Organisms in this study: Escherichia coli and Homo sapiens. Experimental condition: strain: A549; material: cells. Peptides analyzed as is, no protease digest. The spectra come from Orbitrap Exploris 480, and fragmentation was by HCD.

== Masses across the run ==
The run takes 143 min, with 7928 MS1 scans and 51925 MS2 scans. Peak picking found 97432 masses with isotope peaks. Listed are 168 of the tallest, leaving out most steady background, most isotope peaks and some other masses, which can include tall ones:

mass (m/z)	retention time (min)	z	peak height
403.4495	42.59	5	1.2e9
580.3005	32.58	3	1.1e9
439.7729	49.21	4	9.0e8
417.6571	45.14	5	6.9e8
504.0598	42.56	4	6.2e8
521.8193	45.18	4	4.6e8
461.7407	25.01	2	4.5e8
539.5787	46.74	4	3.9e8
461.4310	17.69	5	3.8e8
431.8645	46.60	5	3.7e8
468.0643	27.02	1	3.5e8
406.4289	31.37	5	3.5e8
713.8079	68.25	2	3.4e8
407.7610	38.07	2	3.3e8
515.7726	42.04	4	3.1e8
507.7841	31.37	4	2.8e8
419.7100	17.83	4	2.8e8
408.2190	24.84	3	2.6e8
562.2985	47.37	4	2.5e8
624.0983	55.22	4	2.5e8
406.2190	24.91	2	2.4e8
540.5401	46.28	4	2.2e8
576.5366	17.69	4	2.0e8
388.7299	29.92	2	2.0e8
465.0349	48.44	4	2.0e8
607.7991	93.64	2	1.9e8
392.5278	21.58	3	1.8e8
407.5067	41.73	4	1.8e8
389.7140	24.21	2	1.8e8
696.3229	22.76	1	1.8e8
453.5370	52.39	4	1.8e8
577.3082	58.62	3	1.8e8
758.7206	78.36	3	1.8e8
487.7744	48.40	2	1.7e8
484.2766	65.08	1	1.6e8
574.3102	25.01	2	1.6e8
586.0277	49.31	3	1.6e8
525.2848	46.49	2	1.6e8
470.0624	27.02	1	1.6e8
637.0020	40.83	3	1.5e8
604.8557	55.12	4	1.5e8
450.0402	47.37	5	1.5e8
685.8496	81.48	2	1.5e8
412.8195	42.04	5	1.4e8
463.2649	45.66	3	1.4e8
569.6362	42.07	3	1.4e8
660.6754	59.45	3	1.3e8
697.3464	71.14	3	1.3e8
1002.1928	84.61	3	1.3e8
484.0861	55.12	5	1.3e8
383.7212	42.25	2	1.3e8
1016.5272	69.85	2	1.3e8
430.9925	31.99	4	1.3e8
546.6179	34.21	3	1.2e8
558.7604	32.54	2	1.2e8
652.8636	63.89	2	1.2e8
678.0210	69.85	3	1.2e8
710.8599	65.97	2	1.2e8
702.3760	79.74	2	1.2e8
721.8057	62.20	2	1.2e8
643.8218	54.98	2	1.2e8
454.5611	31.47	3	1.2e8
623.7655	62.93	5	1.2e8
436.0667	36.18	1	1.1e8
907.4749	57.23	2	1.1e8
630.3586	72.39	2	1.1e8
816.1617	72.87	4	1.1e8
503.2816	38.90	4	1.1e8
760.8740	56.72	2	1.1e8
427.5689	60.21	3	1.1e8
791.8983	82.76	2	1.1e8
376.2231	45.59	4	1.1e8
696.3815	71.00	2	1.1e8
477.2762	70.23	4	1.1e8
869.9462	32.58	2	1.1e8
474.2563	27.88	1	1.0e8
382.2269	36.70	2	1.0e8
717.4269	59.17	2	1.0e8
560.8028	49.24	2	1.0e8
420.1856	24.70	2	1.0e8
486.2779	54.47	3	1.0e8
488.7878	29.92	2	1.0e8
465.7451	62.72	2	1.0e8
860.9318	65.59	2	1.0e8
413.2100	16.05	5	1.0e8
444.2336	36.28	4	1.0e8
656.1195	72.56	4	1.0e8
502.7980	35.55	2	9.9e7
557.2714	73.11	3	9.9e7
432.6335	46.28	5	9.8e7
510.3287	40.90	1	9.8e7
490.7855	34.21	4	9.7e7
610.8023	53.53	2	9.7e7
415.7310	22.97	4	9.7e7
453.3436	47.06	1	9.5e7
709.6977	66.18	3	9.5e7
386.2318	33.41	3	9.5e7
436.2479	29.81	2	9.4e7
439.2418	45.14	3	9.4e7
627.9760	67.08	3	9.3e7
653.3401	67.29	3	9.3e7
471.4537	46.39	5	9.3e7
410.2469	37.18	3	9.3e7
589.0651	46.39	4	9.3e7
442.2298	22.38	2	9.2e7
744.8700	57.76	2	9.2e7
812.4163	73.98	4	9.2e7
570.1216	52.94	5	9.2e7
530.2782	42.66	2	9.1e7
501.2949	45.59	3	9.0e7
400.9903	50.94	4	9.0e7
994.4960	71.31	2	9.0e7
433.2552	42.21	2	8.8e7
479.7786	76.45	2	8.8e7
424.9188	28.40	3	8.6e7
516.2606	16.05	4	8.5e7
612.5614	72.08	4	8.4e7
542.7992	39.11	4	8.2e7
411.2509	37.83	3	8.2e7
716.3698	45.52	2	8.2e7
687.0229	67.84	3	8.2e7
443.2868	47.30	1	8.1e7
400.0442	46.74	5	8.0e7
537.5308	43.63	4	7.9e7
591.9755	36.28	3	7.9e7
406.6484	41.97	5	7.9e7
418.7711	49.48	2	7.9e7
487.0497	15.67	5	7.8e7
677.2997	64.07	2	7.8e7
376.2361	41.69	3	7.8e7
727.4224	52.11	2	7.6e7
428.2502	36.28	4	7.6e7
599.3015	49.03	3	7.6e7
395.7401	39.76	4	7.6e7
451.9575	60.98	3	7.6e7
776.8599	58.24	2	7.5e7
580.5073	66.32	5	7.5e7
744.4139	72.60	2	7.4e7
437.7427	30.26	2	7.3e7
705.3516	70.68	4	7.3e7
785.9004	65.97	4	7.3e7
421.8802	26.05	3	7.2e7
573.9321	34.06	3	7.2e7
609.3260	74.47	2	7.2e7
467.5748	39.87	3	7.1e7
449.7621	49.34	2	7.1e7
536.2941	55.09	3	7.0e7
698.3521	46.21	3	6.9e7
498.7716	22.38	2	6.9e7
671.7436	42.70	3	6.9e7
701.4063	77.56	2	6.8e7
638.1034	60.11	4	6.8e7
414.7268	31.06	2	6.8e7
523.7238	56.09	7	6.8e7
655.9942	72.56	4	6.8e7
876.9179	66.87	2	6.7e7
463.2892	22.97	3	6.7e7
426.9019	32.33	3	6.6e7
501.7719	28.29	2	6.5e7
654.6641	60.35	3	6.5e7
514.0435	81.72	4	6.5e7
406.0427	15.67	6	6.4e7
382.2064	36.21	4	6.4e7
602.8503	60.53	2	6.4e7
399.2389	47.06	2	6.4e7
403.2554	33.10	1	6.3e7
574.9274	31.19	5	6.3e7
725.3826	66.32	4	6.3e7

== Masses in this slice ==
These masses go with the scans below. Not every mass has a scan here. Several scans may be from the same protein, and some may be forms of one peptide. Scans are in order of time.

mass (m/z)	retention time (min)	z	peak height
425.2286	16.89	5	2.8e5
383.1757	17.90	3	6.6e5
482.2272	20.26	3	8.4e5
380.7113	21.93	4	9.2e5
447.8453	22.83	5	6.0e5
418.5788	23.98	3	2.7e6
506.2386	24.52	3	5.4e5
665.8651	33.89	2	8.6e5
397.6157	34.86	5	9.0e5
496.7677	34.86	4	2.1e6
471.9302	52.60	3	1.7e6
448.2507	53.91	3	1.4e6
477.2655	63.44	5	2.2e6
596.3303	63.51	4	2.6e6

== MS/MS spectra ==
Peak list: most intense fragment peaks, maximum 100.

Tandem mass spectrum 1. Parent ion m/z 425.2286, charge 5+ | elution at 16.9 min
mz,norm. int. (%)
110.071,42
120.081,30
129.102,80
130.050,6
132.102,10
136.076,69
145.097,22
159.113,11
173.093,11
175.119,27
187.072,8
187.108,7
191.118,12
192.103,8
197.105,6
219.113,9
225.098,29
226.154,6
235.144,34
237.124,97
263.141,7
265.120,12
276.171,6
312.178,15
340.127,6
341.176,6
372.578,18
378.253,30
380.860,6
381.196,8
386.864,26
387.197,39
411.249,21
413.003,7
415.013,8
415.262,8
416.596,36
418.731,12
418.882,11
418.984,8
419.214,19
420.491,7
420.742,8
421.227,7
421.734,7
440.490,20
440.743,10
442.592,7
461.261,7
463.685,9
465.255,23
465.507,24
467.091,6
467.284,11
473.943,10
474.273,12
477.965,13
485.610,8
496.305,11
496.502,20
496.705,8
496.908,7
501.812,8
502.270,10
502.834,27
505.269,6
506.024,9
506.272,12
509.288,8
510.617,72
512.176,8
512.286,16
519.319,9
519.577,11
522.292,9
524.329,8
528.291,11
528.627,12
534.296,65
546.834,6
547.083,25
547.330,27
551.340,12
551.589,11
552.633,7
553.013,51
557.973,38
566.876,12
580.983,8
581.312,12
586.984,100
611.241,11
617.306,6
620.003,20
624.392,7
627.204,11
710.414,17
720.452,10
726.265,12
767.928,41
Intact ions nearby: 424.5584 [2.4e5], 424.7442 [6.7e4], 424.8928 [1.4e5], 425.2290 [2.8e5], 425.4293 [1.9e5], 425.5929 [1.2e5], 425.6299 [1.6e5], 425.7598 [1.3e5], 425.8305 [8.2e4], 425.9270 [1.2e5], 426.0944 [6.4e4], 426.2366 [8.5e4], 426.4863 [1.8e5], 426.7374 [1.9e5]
Sequence: TYVSHDGDDKKRPVIVHR
Posterior probability: 0.99
Assignments: 586.984: y15+++; 237.124: a2; 136.076: Imm-Y; 110.071: Imm-H; 767.928: y13++; 557.973: y14+++; 416.596: y10+++; 378.253: y9+++; 175.119: y1; 411.249: y3; 620.003: y16+++; 710.414: y12++; 512.286: y13+++; 312.178: y2; 265.120: b2; 474.273: y12+++ isotope; 566.876: y9++; 720.452: y6; 473.943: y12+++; 524.329: y4; 624.392: y10++; 340.127: internal SHD

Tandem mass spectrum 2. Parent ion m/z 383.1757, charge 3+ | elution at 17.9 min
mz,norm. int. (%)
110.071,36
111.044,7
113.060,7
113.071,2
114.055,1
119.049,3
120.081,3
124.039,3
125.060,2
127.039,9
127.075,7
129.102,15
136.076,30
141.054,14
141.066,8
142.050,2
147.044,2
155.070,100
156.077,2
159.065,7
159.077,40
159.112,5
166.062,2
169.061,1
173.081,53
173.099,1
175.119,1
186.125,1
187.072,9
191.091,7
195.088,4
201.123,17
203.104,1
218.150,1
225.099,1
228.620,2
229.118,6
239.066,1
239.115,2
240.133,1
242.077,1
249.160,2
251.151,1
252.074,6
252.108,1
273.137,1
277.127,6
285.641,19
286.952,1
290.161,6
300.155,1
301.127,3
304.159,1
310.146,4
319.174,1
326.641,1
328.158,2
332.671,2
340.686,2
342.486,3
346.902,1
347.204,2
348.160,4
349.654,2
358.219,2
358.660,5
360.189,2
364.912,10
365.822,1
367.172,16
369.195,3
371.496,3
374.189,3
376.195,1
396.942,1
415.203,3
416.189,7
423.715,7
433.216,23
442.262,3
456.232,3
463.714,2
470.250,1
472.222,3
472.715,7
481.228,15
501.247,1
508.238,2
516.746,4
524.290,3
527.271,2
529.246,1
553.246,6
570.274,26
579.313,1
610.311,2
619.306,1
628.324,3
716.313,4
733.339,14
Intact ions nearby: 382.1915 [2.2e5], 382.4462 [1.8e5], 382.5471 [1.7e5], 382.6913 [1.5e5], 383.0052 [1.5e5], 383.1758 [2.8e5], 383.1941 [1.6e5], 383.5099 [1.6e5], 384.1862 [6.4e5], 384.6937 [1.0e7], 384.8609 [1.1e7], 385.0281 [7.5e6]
Sequence: DADLYHGRSN
Posterior probability: 0.99
Assignments: 159.077: a2; 110.071: Imm-H; 136.076: Imm-Y; 570.274: y5; 433.216: y4; 285.641: y5++; 201.123: internal DL-CO; 367.172: y6++; 481.228: y8++; 733.339: y6; 187.072: b2; 423.715: y7++; 472.715: y8-NH3++; 416.189: y4-NH3; 553.246: y5-NH3; 277.127: y5-NH3++; 229.118: internal DL; 358.660: y6-NH3++; 716.313: y6-NH3; 195.088: internal HG; 516.746: y9++; 415.203: y4-H2O; 472.222: y8-H2O++; 508.238: b9++; 300.155: internal ADL; 169.061: b2-H2O; 376.195: y3

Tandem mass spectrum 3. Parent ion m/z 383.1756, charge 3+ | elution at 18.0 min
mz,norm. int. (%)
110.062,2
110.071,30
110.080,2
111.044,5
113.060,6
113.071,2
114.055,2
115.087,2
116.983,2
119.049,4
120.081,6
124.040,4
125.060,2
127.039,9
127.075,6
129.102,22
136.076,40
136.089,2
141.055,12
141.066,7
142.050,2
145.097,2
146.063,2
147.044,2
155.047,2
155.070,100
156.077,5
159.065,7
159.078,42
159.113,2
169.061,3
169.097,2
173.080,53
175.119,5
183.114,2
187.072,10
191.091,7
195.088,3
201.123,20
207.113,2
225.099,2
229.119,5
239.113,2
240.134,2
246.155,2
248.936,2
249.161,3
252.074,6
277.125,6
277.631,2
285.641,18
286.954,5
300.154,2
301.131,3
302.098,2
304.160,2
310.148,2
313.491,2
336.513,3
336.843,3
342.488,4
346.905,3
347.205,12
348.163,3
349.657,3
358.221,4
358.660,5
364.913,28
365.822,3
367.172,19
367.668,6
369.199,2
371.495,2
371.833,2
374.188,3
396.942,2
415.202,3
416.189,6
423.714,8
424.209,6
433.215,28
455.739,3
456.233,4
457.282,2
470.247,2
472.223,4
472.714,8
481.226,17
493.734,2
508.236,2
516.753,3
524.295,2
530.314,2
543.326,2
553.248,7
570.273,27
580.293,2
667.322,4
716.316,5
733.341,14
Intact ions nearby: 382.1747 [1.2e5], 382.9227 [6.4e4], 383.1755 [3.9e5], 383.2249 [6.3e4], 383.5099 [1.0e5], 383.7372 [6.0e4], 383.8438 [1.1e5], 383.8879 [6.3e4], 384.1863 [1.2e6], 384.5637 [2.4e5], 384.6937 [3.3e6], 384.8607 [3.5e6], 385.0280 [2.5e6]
Same precursor as scan 2 and at about the same time. Recurring here: that scan's b9++, y4, y5, y5++, y6, y6++, y7++ and y8++.
Sequence: DADLYHGRSN
Posterior probability: 0.99
Assignments: 159.078: a2; 136.076: Imm-Y; 110.071: Imm-H; 433.215: y4; 570.273: y5; 367.172: y6++; 285.641: y5++; 481.226: y8++; 733.341: y6; 187.072: b2; 472.714: y8-NH3++; 423.714: y7++; 553.248: y5-NH3; 277.125: y5-NH3++; 416.189: y4-NH3; 358.660: y6-NH3++; 716.316: y6-NH3; 472.223: y8-H2O++; 415.202: y4-H2O; 169.061: b2-H2O; 302.098: b3; 508.236: b9++; 300.154: internal ADL

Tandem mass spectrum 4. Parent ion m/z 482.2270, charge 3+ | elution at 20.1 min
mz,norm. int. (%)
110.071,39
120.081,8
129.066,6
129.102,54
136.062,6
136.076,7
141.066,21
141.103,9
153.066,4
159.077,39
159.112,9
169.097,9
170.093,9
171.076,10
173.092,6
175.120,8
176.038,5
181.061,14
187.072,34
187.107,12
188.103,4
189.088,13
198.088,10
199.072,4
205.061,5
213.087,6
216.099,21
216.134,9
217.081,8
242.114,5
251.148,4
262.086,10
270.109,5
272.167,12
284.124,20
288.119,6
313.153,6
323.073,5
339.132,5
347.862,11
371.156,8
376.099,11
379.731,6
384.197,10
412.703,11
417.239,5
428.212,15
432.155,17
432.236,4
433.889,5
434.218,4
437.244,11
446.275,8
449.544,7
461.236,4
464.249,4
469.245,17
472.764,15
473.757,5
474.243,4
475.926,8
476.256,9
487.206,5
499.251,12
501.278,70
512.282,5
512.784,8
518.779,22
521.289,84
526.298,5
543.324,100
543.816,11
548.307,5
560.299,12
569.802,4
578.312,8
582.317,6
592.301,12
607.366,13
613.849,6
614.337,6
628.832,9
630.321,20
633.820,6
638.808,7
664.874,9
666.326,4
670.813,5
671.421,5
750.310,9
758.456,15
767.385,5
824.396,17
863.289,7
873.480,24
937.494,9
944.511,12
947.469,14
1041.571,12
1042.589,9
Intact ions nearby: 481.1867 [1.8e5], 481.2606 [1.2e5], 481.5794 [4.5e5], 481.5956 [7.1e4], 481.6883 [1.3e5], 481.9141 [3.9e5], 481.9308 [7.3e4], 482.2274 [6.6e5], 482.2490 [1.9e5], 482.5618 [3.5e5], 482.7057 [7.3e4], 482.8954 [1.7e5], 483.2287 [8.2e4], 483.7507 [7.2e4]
Sequence: none found
Part of the spectrum fits: GETNPADSKPGTIR/3 at m/z 481.58, with 175.120: y1; 187.072: b2; 288.119: b3; 446.275: y4; 543.324: y5; 671.421: y6; 758.456: y7; 873.480: y8; 944.511: y9; 1041.571: y10

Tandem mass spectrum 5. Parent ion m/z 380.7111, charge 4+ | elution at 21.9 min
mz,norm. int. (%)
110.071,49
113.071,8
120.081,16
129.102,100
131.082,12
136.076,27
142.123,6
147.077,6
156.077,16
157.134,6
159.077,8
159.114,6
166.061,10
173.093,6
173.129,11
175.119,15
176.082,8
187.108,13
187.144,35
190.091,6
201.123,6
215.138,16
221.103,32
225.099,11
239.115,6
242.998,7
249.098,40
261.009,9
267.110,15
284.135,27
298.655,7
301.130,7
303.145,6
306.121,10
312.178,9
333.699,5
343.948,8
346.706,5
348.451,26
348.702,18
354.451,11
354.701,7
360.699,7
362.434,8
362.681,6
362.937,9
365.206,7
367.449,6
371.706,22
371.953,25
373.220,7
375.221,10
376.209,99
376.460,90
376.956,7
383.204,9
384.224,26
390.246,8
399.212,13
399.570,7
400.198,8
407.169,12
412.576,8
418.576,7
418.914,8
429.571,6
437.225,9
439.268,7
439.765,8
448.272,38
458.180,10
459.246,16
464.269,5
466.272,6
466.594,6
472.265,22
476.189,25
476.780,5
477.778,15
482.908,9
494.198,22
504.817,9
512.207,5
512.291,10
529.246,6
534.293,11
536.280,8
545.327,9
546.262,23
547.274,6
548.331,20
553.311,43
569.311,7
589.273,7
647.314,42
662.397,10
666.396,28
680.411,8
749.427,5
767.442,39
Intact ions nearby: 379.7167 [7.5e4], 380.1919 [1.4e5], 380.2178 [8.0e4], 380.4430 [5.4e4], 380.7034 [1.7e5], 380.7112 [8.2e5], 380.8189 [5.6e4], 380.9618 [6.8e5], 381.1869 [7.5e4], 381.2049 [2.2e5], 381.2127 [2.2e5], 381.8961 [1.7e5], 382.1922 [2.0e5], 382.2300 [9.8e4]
Sequence: EHGTSLKTLYRKS
Posterior probability: 0.99
Assignments: 376.209: p-H2O++++; 376.460: p-NH3++++; 110.071: Imm-H; 553.311: y4; 249.098: b2-H2O; 767.442: y6; 448.272: y7++; 187.144: internal TL-CO; 666.396: y5; 136.076: Imm-Y; 384.224: y6++; 348.451: y12++++; 472.265: b12+++; 494.198: b5-H2O; 548.331: y9++; 348.702: y12++++ isotope; 215.138: internal TL; 267.110: b2; 131.082: internal GT-CO; 407.169: b4-H2O; 173.129: internal SL-CO; 375.221: y6-H2O++; 306.121: b3-H2O; 504.817: y8++; 159.077: internal GT; 439.765: y7-NH3++; 536.280: y4-NH3; 418.914: y11+++ isotope; 390.246: y3; 418.576: y11+++; 439.268: y7-H2O++; 399.570: y10+++; 373.220: y3-NH3; 429.571: b11+++; 239.115: a2; 201.123: internal SL; 749.427: y6-H2O; 333.699: y5++; 464.269: y12+++; 512.207: b5

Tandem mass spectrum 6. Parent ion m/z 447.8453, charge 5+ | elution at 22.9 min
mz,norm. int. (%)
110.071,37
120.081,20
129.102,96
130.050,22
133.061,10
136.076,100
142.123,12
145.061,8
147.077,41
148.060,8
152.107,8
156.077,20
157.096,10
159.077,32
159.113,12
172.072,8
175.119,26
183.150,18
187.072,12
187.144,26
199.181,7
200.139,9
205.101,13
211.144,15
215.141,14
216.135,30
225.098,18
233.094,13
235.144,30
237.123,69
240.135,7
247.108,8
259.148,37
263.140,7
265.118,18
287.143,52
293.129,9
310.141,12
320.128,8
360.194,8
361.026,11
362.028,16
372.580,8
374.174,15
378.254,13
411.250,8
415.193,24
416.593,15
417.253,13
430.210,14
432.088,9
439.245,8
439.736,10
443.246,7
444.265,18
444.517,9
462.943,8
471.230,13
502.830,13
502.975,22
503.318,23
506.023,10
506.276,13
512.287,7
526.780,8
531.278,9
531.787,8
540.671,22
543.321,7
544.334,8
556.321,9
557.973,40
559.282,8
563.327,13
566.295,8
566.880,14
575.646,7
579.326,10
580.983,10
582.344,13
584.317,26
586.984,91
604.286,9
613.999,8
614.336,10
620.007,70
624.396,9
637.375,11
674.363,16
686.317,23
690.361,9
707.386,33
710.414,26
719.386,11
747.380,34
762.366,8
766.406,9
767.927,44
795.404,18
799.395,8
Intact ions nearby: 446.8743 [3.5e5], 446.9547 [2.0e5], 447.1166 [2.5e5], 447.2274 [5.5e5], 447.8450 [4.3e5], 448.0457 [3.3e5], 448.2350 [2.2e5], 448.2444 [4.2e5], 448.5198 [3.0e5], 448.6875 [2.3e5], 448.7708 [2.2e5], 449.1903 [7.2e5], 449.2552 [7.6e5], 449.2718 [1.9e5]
Compared with scan 1, this peptide measures about 113.08 Da heavier. Shared peaks include that scan's y10++, y10+++, y12++, y13++, y13+++, y14+++, y15+++ and y16+++.
Sequence: LTYVSHDGDDKKRPVIVHR
Posterior probability: 0.99
Assignments: 136.076: Imm-Y; 586.984: y15+++; 620.007: y16+++; 767.927: y13++; 557.973: y14+++; 110.071: Imm-H; 175.119: y1; 187.144: a2; 710.414: y12++; 674.363: y17+++; 416.593: y10+++; 215.141: b2; 566.880: y9++; 502.830: y8++; 378.254: y9+++; 624.396: y10++; 411.250: y3; 360.194: b3-H2O; 512.287: y13+++

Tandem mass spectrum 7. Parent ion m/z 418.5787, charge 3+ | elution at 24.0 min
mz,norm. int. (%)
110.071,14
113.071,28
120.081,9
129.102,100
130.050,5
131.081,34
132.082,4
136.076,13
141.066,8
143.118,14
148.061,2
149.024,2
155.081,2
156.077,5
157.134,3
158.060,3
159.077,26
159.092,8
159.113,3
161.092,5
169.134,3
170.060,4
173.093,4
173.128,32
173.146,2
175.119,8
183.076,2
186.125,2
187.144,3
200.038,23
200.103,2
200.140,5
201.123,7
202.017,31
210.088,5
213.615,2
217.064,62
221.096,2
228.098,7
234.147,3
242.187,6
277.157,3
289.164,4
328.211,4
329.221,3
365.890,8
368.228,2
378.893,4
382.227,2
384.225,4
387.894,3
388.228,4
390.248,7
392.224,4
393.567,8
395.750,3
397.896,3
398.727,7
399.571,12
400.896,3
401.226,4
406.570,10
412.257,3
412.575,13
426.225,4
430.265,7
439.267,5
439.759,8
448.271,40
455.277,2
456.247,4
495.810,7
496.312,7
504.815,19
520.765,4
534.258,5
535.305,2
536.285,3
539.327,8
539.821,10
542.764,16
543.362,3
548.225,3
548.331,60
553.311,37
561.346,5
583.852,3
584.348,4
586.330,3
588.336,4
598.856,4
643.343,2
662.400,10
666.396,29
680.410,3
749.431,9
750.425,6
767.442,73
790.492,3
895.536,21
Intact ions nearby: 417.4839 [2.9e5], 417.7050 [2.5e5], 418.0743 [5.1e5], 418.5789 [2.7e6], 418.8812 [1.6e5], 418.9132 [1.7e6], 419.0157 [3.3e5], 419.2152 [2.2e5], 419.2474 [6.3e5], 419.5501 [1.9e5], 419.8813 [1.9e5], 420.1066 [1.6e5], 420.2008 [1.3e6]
Relative to scan 5, the neutral mass is about 266.10 Da lighter. Recurring here: that scan's y4, y5, y6, y6++, y7++, y8++, y9++ and y10+++.
Sequence: GTSLKTLYRKS
Posterior probability: 0.99
Assignments: 767.442: y6; 548.331: y9++; 448.271: y7++; 553.311: y4; 131.081: a2; 173.128: internal SL-CO; 666.396: y5; 159.077: b2; 895.536: y7; 504.815: y8++; 136.076: Imm-Y; 412.575: p-H2O+++; 399.571: y10+++; 539.821: y9-NH3++; 749.431: y6-H2O; 365.890: y9+++; 439.759: y7-NH3++; 141.066: b2-H2O; 539.327: y9-H2O++; 496.312: y8-H2O++ isotope; 390.248: y3; 495.810: y8-H2O++; 201.123: internal SL; 228.098: b3-H2O; 430.265: internal TSLK; 242.187: internal LK; 439.267: y7-H2O++; 598.856: y10++; 384.225: y6++; 588.336: b6; 536.285: y4-NH3; 329.221: internal SLK; 234.147: y2; 277.157: y4++; 535.305: y4-H2O

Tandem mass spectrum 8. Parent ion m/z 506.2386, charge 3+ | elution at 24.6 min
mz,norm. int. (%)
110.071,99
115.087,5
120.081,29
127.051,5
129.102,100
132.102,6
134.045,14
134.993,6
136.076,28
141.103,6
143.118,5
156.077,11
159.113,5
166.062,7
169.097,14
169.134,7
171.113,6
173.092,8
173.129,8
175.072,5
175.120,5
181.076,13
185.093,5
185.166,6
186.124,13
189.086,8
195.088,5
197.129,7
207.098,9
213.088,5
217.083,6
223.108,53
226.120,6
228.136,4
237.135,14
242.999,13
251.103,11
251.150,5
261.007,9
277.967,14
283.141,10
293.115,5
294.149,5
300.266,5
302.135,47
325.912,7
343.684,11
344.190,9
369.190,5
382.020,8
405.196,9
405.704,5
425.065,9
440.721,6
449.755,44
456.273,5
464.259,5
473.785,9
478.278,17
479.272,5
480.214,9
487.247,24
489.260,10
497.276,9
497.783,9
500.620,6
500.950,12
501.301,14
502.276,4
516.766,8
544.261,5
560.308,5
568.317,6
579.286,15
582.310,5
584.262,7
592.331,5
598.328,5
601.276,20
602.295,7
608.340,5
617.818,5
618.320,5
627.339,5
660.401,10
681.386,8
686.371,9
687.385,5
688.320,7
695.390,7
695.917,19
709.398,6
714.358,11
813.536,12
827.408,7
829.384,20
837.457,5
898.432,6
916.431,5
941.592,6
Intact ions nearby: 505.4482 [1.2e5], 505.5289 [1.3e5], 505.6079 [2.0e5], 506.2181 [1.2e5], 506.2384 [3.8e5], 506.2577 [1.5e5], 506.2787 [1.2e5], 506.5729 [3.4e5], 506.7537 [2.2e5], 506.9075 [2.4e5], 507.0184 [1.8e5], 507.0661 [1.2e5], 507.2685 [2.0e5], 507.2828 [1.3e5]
Sequence: SYVHGGLDSNGKPAD
Posterior probability: 0.99
Assignments: 110.071: Imm-H; 223.108: a2; 302.135: y3; 136.076: Imm-Y; 487.247: y5; 601.276: b6; 829.384: b8; 134.045: y1; 714.358: b7; 251.103: b2; 584.262: y12++; 688.320: y7; 898.432: y9-H2O; 916.431: b9; 544.261: b5; 228.136: internal GGL

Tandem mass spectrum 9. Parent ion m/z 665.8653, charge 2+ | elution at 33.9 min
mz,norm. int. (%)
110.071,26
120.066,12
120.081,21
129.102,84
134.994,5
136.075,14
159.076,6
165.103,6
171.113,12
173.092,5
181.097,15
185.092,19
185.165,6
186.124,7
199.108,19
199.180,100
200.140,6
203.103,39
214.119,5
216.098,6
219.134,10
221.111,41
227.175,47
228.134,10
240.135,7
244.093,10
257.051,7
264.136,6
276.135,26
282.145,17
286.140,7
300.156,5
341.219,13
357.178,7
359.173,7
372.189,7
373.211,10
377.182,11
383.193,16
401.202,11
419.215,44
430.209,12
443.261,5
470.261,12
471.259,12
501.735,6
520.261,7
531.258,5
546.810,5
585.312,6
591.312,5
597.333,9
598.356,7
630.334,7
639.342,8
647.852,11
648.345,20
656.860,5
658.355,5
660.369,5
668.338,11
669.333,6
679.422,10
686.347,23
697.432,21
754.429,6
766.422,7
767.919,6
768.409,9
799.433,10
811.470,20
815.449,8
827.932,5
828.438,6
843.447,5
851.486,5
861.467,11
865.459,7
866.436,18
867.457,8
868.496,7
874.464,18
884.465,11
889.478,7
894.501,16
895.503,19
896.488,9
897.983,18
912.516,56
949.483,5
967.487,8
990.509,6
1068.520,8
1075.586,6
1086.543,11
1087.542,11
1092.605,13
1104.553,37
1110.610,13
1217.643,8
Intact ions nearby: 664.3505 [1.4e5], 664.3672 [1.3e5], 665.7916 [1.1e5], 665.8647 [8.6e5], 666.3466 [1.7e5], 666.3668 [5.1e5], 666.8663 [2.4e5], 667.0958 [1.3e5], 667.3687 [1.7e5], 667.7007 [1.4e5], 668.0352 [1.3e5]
Sequence: ILNEKVNTPTTT
Posterior probability: 0.99
Assignments: 199.180: a2; 912.516: b8; 227.175: b2; 419.215: y4; 221.111: y2; 203.103: y2-H2O; 1104.553: y10; 697.432: b6; 811.470: b7; 199.108: internal TP; 282.145: internal TPT-H2O; 894.501: b8-H2O; 181.097: internal TP-H2O; 341.219: b3; 1110.610: b10; 1092.605: b10-H2O; 171.113: internal TP-CO; 470.261: b4; 120.066: y1; 471.259: internal NEKV; 401.202: y4-H2O; 861.467: y8; 1087.542: y10-H2O isotope; 1086.543: y10-H2O; 228.134: internal LN; 679.422: b6-H2O; 244.093: internal NE; 597.333: b11-H2O++; 1217.643: y11; 372.189: internal NEK; 357.178: internal LNE; 598.356: b5; 520.261: y5; 186.124: internal VN-CO; 990.509: y9; 200.140: internal LN-CO; 216.098: internal NT; 546.810: b10-H2O++; 656.860: p-H2O++; 443.261: internal KVNT; 843.447: y8-H2O; 214.119: internal VN; 300.156: internal TPT

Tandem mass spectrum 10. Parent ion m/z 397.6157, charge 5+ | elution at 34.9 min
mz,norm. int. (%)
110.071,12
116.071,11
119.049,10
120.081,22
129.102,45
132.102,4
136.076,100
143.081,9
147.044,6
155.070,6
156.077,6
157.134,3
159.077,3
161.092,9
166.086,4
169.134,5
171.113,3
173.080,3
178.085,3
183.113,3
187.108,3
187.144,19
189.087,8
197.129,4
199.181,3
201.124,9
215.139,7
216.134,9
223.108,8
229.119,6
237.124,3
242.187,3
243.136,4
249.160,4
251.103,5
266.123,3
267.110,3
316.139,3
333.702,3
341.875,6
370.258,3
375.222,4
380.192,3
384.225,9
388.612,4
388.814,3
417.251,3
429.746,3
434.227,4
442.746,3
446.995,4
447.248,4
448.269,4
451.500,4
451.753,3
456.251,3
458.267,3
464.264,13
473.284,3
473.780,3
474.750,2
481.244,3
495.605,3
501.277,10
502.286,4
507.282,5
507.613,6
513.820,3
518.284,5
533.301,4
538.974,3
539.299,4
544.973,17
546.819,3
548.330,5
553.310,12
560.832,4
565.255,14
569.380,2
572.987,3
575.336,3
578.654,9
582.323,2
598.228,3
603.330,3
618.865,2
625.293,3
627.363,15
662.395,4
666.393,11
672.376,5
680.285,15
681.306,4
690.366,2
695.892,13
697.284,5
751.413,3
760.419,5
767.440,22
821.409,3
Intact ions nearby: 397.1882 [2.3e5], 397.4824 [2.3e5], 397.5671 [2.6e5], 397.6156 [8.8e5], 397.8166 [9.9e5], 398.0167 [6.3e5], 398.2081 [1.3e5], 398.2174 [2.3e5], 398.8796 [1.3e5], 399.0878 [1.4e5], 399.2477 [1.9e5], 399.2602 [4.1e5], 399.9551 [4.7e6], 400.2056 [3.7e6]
Against scan 5, this peptide measures about 464.23 Da heavier. The peaks in common include that scan's y4, y5, y5++, y6, y6++, y7++, y9++ and y12+++.
Sequence: YSTLEHGTSLKTLYRKS
Posterior probability: 0.99
Assignments: 136.076: Imm-Y; 767.440: y6; 187.144: internal TL-CO; 544.973: y14+++; 627.363: y11++; 464.264: y12+++; 695.892: y12++; 553.310: y4; 110.071: Imm-H; 666.393: y5; 216.134: y2-H2O; 161.092: internal ST-CO; 201.124: internal SL; 384.225: y6++; 578.654: y15+++; 223.108: a2; 189.087: internal ST; 215.139: internal TL; 507.613: y13+++ isotope; 548.330: y9++; 251.103: b2; 760.419: y13++; 507.282: y13+++; 375.222: y6-H2O++; 448.269: y7++; 197.129: internal TL-H2O; 243.136: internal LE; 380.192: internal LEH; 751.413: y13-H2O++; 267.110: internal EH; 481.244: internal TLEH; 183.113: internal SL-H2O; 242.187: internal LK; 333.702: y5++; 159.077: internal GT

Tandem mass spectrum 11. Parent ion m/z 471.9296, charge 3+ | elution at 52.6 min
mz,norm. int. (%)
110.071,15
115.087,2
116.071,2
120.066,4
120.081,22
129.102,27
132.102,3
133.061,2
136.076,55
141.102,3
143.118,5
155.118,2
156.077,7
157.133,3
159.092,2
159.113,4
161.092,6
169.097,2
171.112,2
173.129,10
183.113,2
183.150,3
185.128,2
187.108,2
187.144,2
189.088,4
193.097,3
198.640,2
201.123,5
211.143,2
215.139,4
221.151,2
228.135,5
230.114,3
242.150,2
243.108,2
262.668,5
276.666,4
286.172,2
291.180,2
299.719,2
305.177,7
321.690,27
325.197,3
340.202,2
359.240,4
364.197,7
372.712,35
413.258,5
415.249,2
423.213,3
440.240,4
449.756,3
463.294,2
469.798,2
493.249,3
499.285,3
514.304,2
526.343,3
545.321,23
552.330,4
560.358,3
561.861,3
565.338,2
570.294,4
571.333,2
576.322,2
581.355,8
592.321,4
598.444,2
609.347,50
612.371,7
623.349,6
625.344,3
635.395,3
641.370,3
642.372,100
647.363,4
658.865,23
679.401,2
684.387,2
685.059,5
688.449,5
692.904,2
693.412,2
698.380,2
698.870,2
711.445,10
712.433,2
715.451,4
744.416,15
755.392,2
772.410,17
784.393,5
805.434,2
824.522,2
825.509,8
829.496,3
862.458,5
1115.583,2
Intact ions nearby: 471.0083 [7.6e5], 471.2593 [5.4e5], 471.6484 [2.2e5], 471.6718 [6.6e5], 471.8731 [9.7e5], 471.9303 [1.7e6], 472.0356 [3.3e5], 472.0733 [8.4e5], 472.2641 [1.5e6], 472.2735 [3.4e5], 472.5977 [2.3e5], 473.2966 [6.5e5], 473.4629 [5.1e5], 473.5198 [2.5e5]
Sequence: PARVQGYPWRLA
Posterior probability: 0.99
Assignments: 642.372: y5; 136.076: Imm-Y; 609.347: b6; 321.690: y5++; 658.865: y11++; 545.321: y4; 772.410: b7; 744.416: a7; 581.355: a6; 305.177: b6++; 623.349: y10++; 862.458: y7; 228.135: internal VQ; 276.666: b5++; 440.240: internal PWR; 552.330: b5; 359.240: y3; 592.321: b6-NH3; 325.197: b3; 625.344: y5-NH3; 141.102: a2; 805.434: y6; 169.097: b2; 185.128: y2-H2O; 159.092: Imm-W

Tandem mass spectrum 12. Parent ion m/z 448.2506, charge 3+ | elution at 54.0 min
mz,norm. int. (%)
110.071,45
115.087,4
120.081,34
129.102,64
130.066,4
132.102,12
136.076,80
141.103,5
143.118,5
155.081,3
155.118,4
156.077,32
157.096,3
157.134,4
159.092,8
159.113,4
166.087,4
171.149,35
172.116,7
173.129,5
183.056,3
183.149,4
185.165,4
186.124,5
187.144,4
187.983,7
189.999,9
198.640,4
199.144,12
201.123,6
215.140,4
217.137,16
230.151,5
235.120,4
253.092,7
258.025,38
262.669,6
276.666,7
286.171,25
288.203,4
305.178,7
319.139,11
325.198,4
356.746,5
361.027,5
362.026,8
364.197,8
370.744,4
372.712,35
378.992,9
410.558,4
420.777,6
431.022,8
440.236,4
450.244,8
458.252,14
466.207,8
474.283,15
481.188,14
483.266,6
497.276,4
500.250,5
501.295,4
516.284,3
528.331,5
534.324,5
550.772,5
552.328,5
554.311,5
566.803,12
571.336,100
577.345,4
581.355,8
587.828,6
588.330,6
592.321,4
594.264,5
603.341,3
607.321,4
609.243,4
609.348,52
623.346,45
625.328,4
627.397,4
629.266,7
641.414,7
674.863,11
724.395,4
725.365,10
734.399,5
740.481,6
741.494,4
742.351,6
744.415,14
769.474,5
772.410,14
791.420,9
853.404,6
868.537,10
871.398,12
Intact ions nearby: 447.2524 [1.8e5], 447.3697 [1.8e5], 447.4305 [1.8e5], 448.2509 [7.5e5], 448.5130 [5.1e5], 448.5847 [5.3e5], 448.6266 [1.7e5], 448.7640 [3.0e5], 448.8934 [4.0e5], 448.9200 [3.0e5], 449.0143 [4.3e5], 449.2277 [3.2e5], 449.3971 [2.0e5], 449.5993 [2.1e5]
Compared with scan 11, the neutral mass is about 71.04 Da lighter. The peaks in common include that scan's b3, b5, b5++, b6, b6++ and b7. Shifted by that mass, divided by the ion's charge: that scan's y3 to 288.203 (y2 here), y4 to 474.283 (y3 here), y5 to 571.336 (y4 here), y5++ to 286.171 (y4++ here), y6 to 734.399 (y5 here).
Sequence: PARVQGYPWRL
Posterior probability: 0.99
Assignments: 571.336: y4; 136.076: Imm-Y; 609.348: b6; 623.346: y10++; 286.171: y4++; 474.283: y3; 772.410: b7; 744.415: a7; 132.102: y1; 791.420: y6; 581.355: a6; 159.092: Imm-W; 276.666: b5++; 305.178: b6++; 588.330: y9++ isotope; 587.828: y9++; 141.103: a2; 554.311: y4-NH3; 734.399: y5; 552.328: b5; 592.321: b6-NH3; 325.198: b3; 288.203: y2

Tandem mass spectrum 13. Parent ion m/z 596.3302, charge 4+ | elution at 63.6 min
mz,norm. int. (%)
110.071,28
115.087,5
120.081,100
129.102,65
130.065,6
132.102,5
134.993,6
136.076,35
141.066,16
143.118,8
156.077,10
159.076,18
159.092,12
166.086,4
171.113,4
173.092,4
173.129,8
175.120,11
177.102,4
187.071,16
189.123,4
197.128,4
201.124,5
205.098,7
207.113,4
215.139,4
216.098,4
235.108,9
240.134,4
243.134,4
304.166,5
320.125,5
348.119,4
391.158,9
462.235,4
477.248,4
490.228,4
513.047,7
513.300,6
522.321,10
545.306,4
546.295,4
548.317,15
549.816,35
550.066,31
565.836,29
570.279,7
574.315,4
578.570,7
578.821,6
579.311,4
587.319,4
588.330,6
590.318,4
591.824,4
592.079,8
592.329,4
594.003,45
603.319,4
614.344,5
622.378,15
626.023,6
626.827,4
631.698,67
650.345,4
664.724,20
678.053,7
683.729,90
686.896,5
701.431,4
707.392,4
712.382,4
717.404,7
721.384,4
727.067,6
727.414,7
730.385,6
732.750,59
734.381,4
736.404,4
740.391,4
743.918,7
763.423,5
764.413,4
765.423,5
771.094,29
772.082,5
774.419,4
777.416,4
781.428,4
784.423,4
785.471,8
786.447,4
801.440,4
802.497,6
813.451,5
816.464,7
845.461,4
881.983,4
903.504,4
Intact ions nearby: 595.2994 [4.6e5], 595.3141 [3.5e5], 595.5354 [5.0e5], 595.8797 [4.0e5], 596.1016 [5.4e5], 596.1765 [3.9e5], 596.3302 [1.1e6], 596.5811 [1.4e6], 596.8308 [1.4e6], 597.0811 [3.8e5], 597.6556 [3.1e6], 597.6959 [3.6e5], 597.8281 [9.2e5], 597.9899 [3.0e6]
Sequence: ADFGVLHRNELSGALTGLTRVR
Posterior probability: 0.99
Assignments: 120.081: Imm-F; 683.729: y19+++; 631.698: y17+++; 732.750: y20+++; 594.003: y16+++; 549.816: y20++++; 550.066: y20++++ isotope; 565.836: y11++; 771.094: y21+++; 110.071: Imm-H; 664.724: y18+++; 159.076: a2; 187.071: b2; 622.378: y12++; 548.317: y15+++; 175.120: y1; 522.321: y10++; 391.158: b4; 143.118: internal GL-CO; 592.079: p-NH3++++; 173.129: internal LS-CO; 785.471: y7-NH3; 578.570: y21++++; 743.918: y14++; 205.098: internal FG; 570.279: b10++; 513.047: y19++++; 578.821: y21++++ isotope; 513.300: y19++++ isotope; 802.497: y7; 686.896: y13++; 304.166: internal FGV; 201.124: internal LS; 320.125: internal DFG; 813.451: y15-NH3++; 592.329: p-NH3++++ isotope; 490.228: b5; 177.102: internal FG-CO; 591.824: p-H2O++++; 462.235: a5; 197.128: internal LT-H2O; 171.113: internal GL; 215.139: internal LT; 701.431: y6; 626.827: b11++; 216.098: internal SGA; 243.134: internal EL; 603.319: b6; 881.983: y16-NH3++; 734.381: b14++

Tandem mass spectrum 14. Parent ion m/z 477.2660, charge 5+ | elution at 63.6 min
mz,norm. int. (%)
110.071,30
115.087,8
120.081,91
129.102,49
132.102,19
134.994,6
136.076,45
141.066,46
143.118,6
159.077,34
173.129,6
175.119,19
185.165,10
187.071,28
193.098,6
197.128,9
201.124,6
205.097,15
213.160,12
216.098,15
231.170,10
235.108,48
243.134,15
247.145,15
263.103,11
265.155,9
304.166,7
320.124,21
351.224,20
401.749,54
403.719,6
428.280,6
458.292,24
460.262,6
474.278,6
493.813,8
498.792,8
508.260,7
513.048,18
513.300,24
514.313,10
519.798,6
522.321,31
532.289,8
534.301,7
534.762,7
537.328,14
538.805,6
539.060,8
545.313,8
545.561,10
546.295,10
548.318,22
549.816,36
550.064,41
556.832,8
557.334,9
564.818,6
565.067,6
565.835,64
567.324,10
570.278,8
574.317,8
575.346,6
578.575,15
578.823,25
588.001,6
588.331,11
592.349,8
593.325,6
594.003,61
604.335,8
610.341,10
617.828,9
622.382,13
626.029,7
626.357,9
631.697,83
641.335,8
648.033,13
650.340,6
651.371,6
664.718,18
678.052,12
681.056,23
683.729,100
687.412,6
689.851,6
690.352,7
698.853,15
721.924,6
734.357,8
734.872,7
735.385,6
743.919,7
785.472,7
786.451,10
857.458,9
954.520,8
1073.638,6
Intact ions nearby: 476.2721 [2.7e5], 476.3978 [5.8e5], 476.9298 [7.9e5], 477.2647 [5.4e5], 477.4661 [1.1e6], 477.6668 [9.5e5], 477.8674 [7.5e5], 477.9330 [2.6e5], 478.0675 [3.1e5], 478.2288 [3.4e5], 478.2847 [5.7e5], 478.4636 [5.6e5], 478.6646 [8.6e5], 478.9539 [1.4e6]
Same neutral mass as scan 13, in a different charge state and at about the same time. The peaks in common include scan 13's y11++, y12++, y14++, y15+++, y16+++, y17+++, y18+++ and y19+++.
Sequence: ADFGVLHRNELSGALTGLTRVR
Posterior probability: 0.99
Assignments: 683.729: y19+++; 120.081: Imm-F; 631.697: y17+++; 565.835: y11++; 594.003: y16+++; 401.749: y7++; 235.108: internal DF-CO; 159.077: a2; 522.321: y10++; 110.071: Imm-H; 187.071: b2; 458.292: y8++; 548.318: y15+++; 320.124: internal DFG; 351.224: y6++; 175.119: y1; 664.718: y18+++; 205.097: internal FG; 243.134: internal EL; 216.098: internal SGA; 698.853: b13++; 622.382: y12++; 213.160: internal VL; 263.103: internal DF; 514.313: y4-NH3; 185.165: internal VL-CO; 557.334: y11-H2O++ isotope; 617.828: b11-H2O++; 570.278: b10++; 556.832: y11-H2O++; 493.813: y9++; 785.472: y7-NH3; 743.919: y14++; 304.166: internal FGV; 690.352: b13-H2O++ isotope; 201.124: internal LS; 173.129: internal LS-CO; 689.851: b13-H2O++

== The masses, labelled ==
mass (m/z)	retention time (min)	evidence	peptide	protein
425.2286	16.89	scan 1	TYVSHDGDDKKRPVIVHR	TARS1
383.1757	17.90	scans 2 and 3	DADLYHGRSN	NCOA7
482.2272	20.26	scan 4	no label	-
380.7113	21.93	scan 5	EHGTSLKTLYRKS	NCOA7
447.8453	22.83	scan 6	LTYVSHDGDDKKRPVIVHR	TARS1
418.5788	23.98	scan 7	GTSLKTLYRKS	NCOA7
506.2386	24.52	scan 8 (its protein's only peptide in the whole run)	SYVHGGLDSNGKPAD	G3BP1 (rests on one peptide)
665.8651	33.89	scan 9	ILNEKVNTPTTT	TARS1
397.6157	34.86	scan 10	YSTLEHGTSLKTLYRKS	NCOA7
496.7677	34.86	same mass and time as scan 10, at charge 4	YSTLEHGTSLKTLYRKS	NCOA7
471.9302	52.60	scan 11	PARVQGYPWRLA	NCOA7
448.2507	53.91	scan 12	PARVQGYPWRL	NCOA7
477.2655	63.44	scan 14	ADFGVLHRNELSGALTGLTRVR	TARS1
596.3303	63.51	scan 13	ADFGVLHRNELSGALTGLTRVR	TARS1

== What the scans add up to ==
- Scans 1, 6, 9, 13 and 14: 4 peptides of Threonine--tRNA ligase 1, cytoplasmic (TARS1, P26639). These scans cover residues 239-250, 435-456 and 573-591 of its 723 residues.
- Scans 2, 3, 5, 7, 10, 11 and 12: 6 peptides of Nuclear receptor coactivator 7 (NCOA7, Q8NI08). These scans cover residues 796-824 and 906-915 of its 942 residues.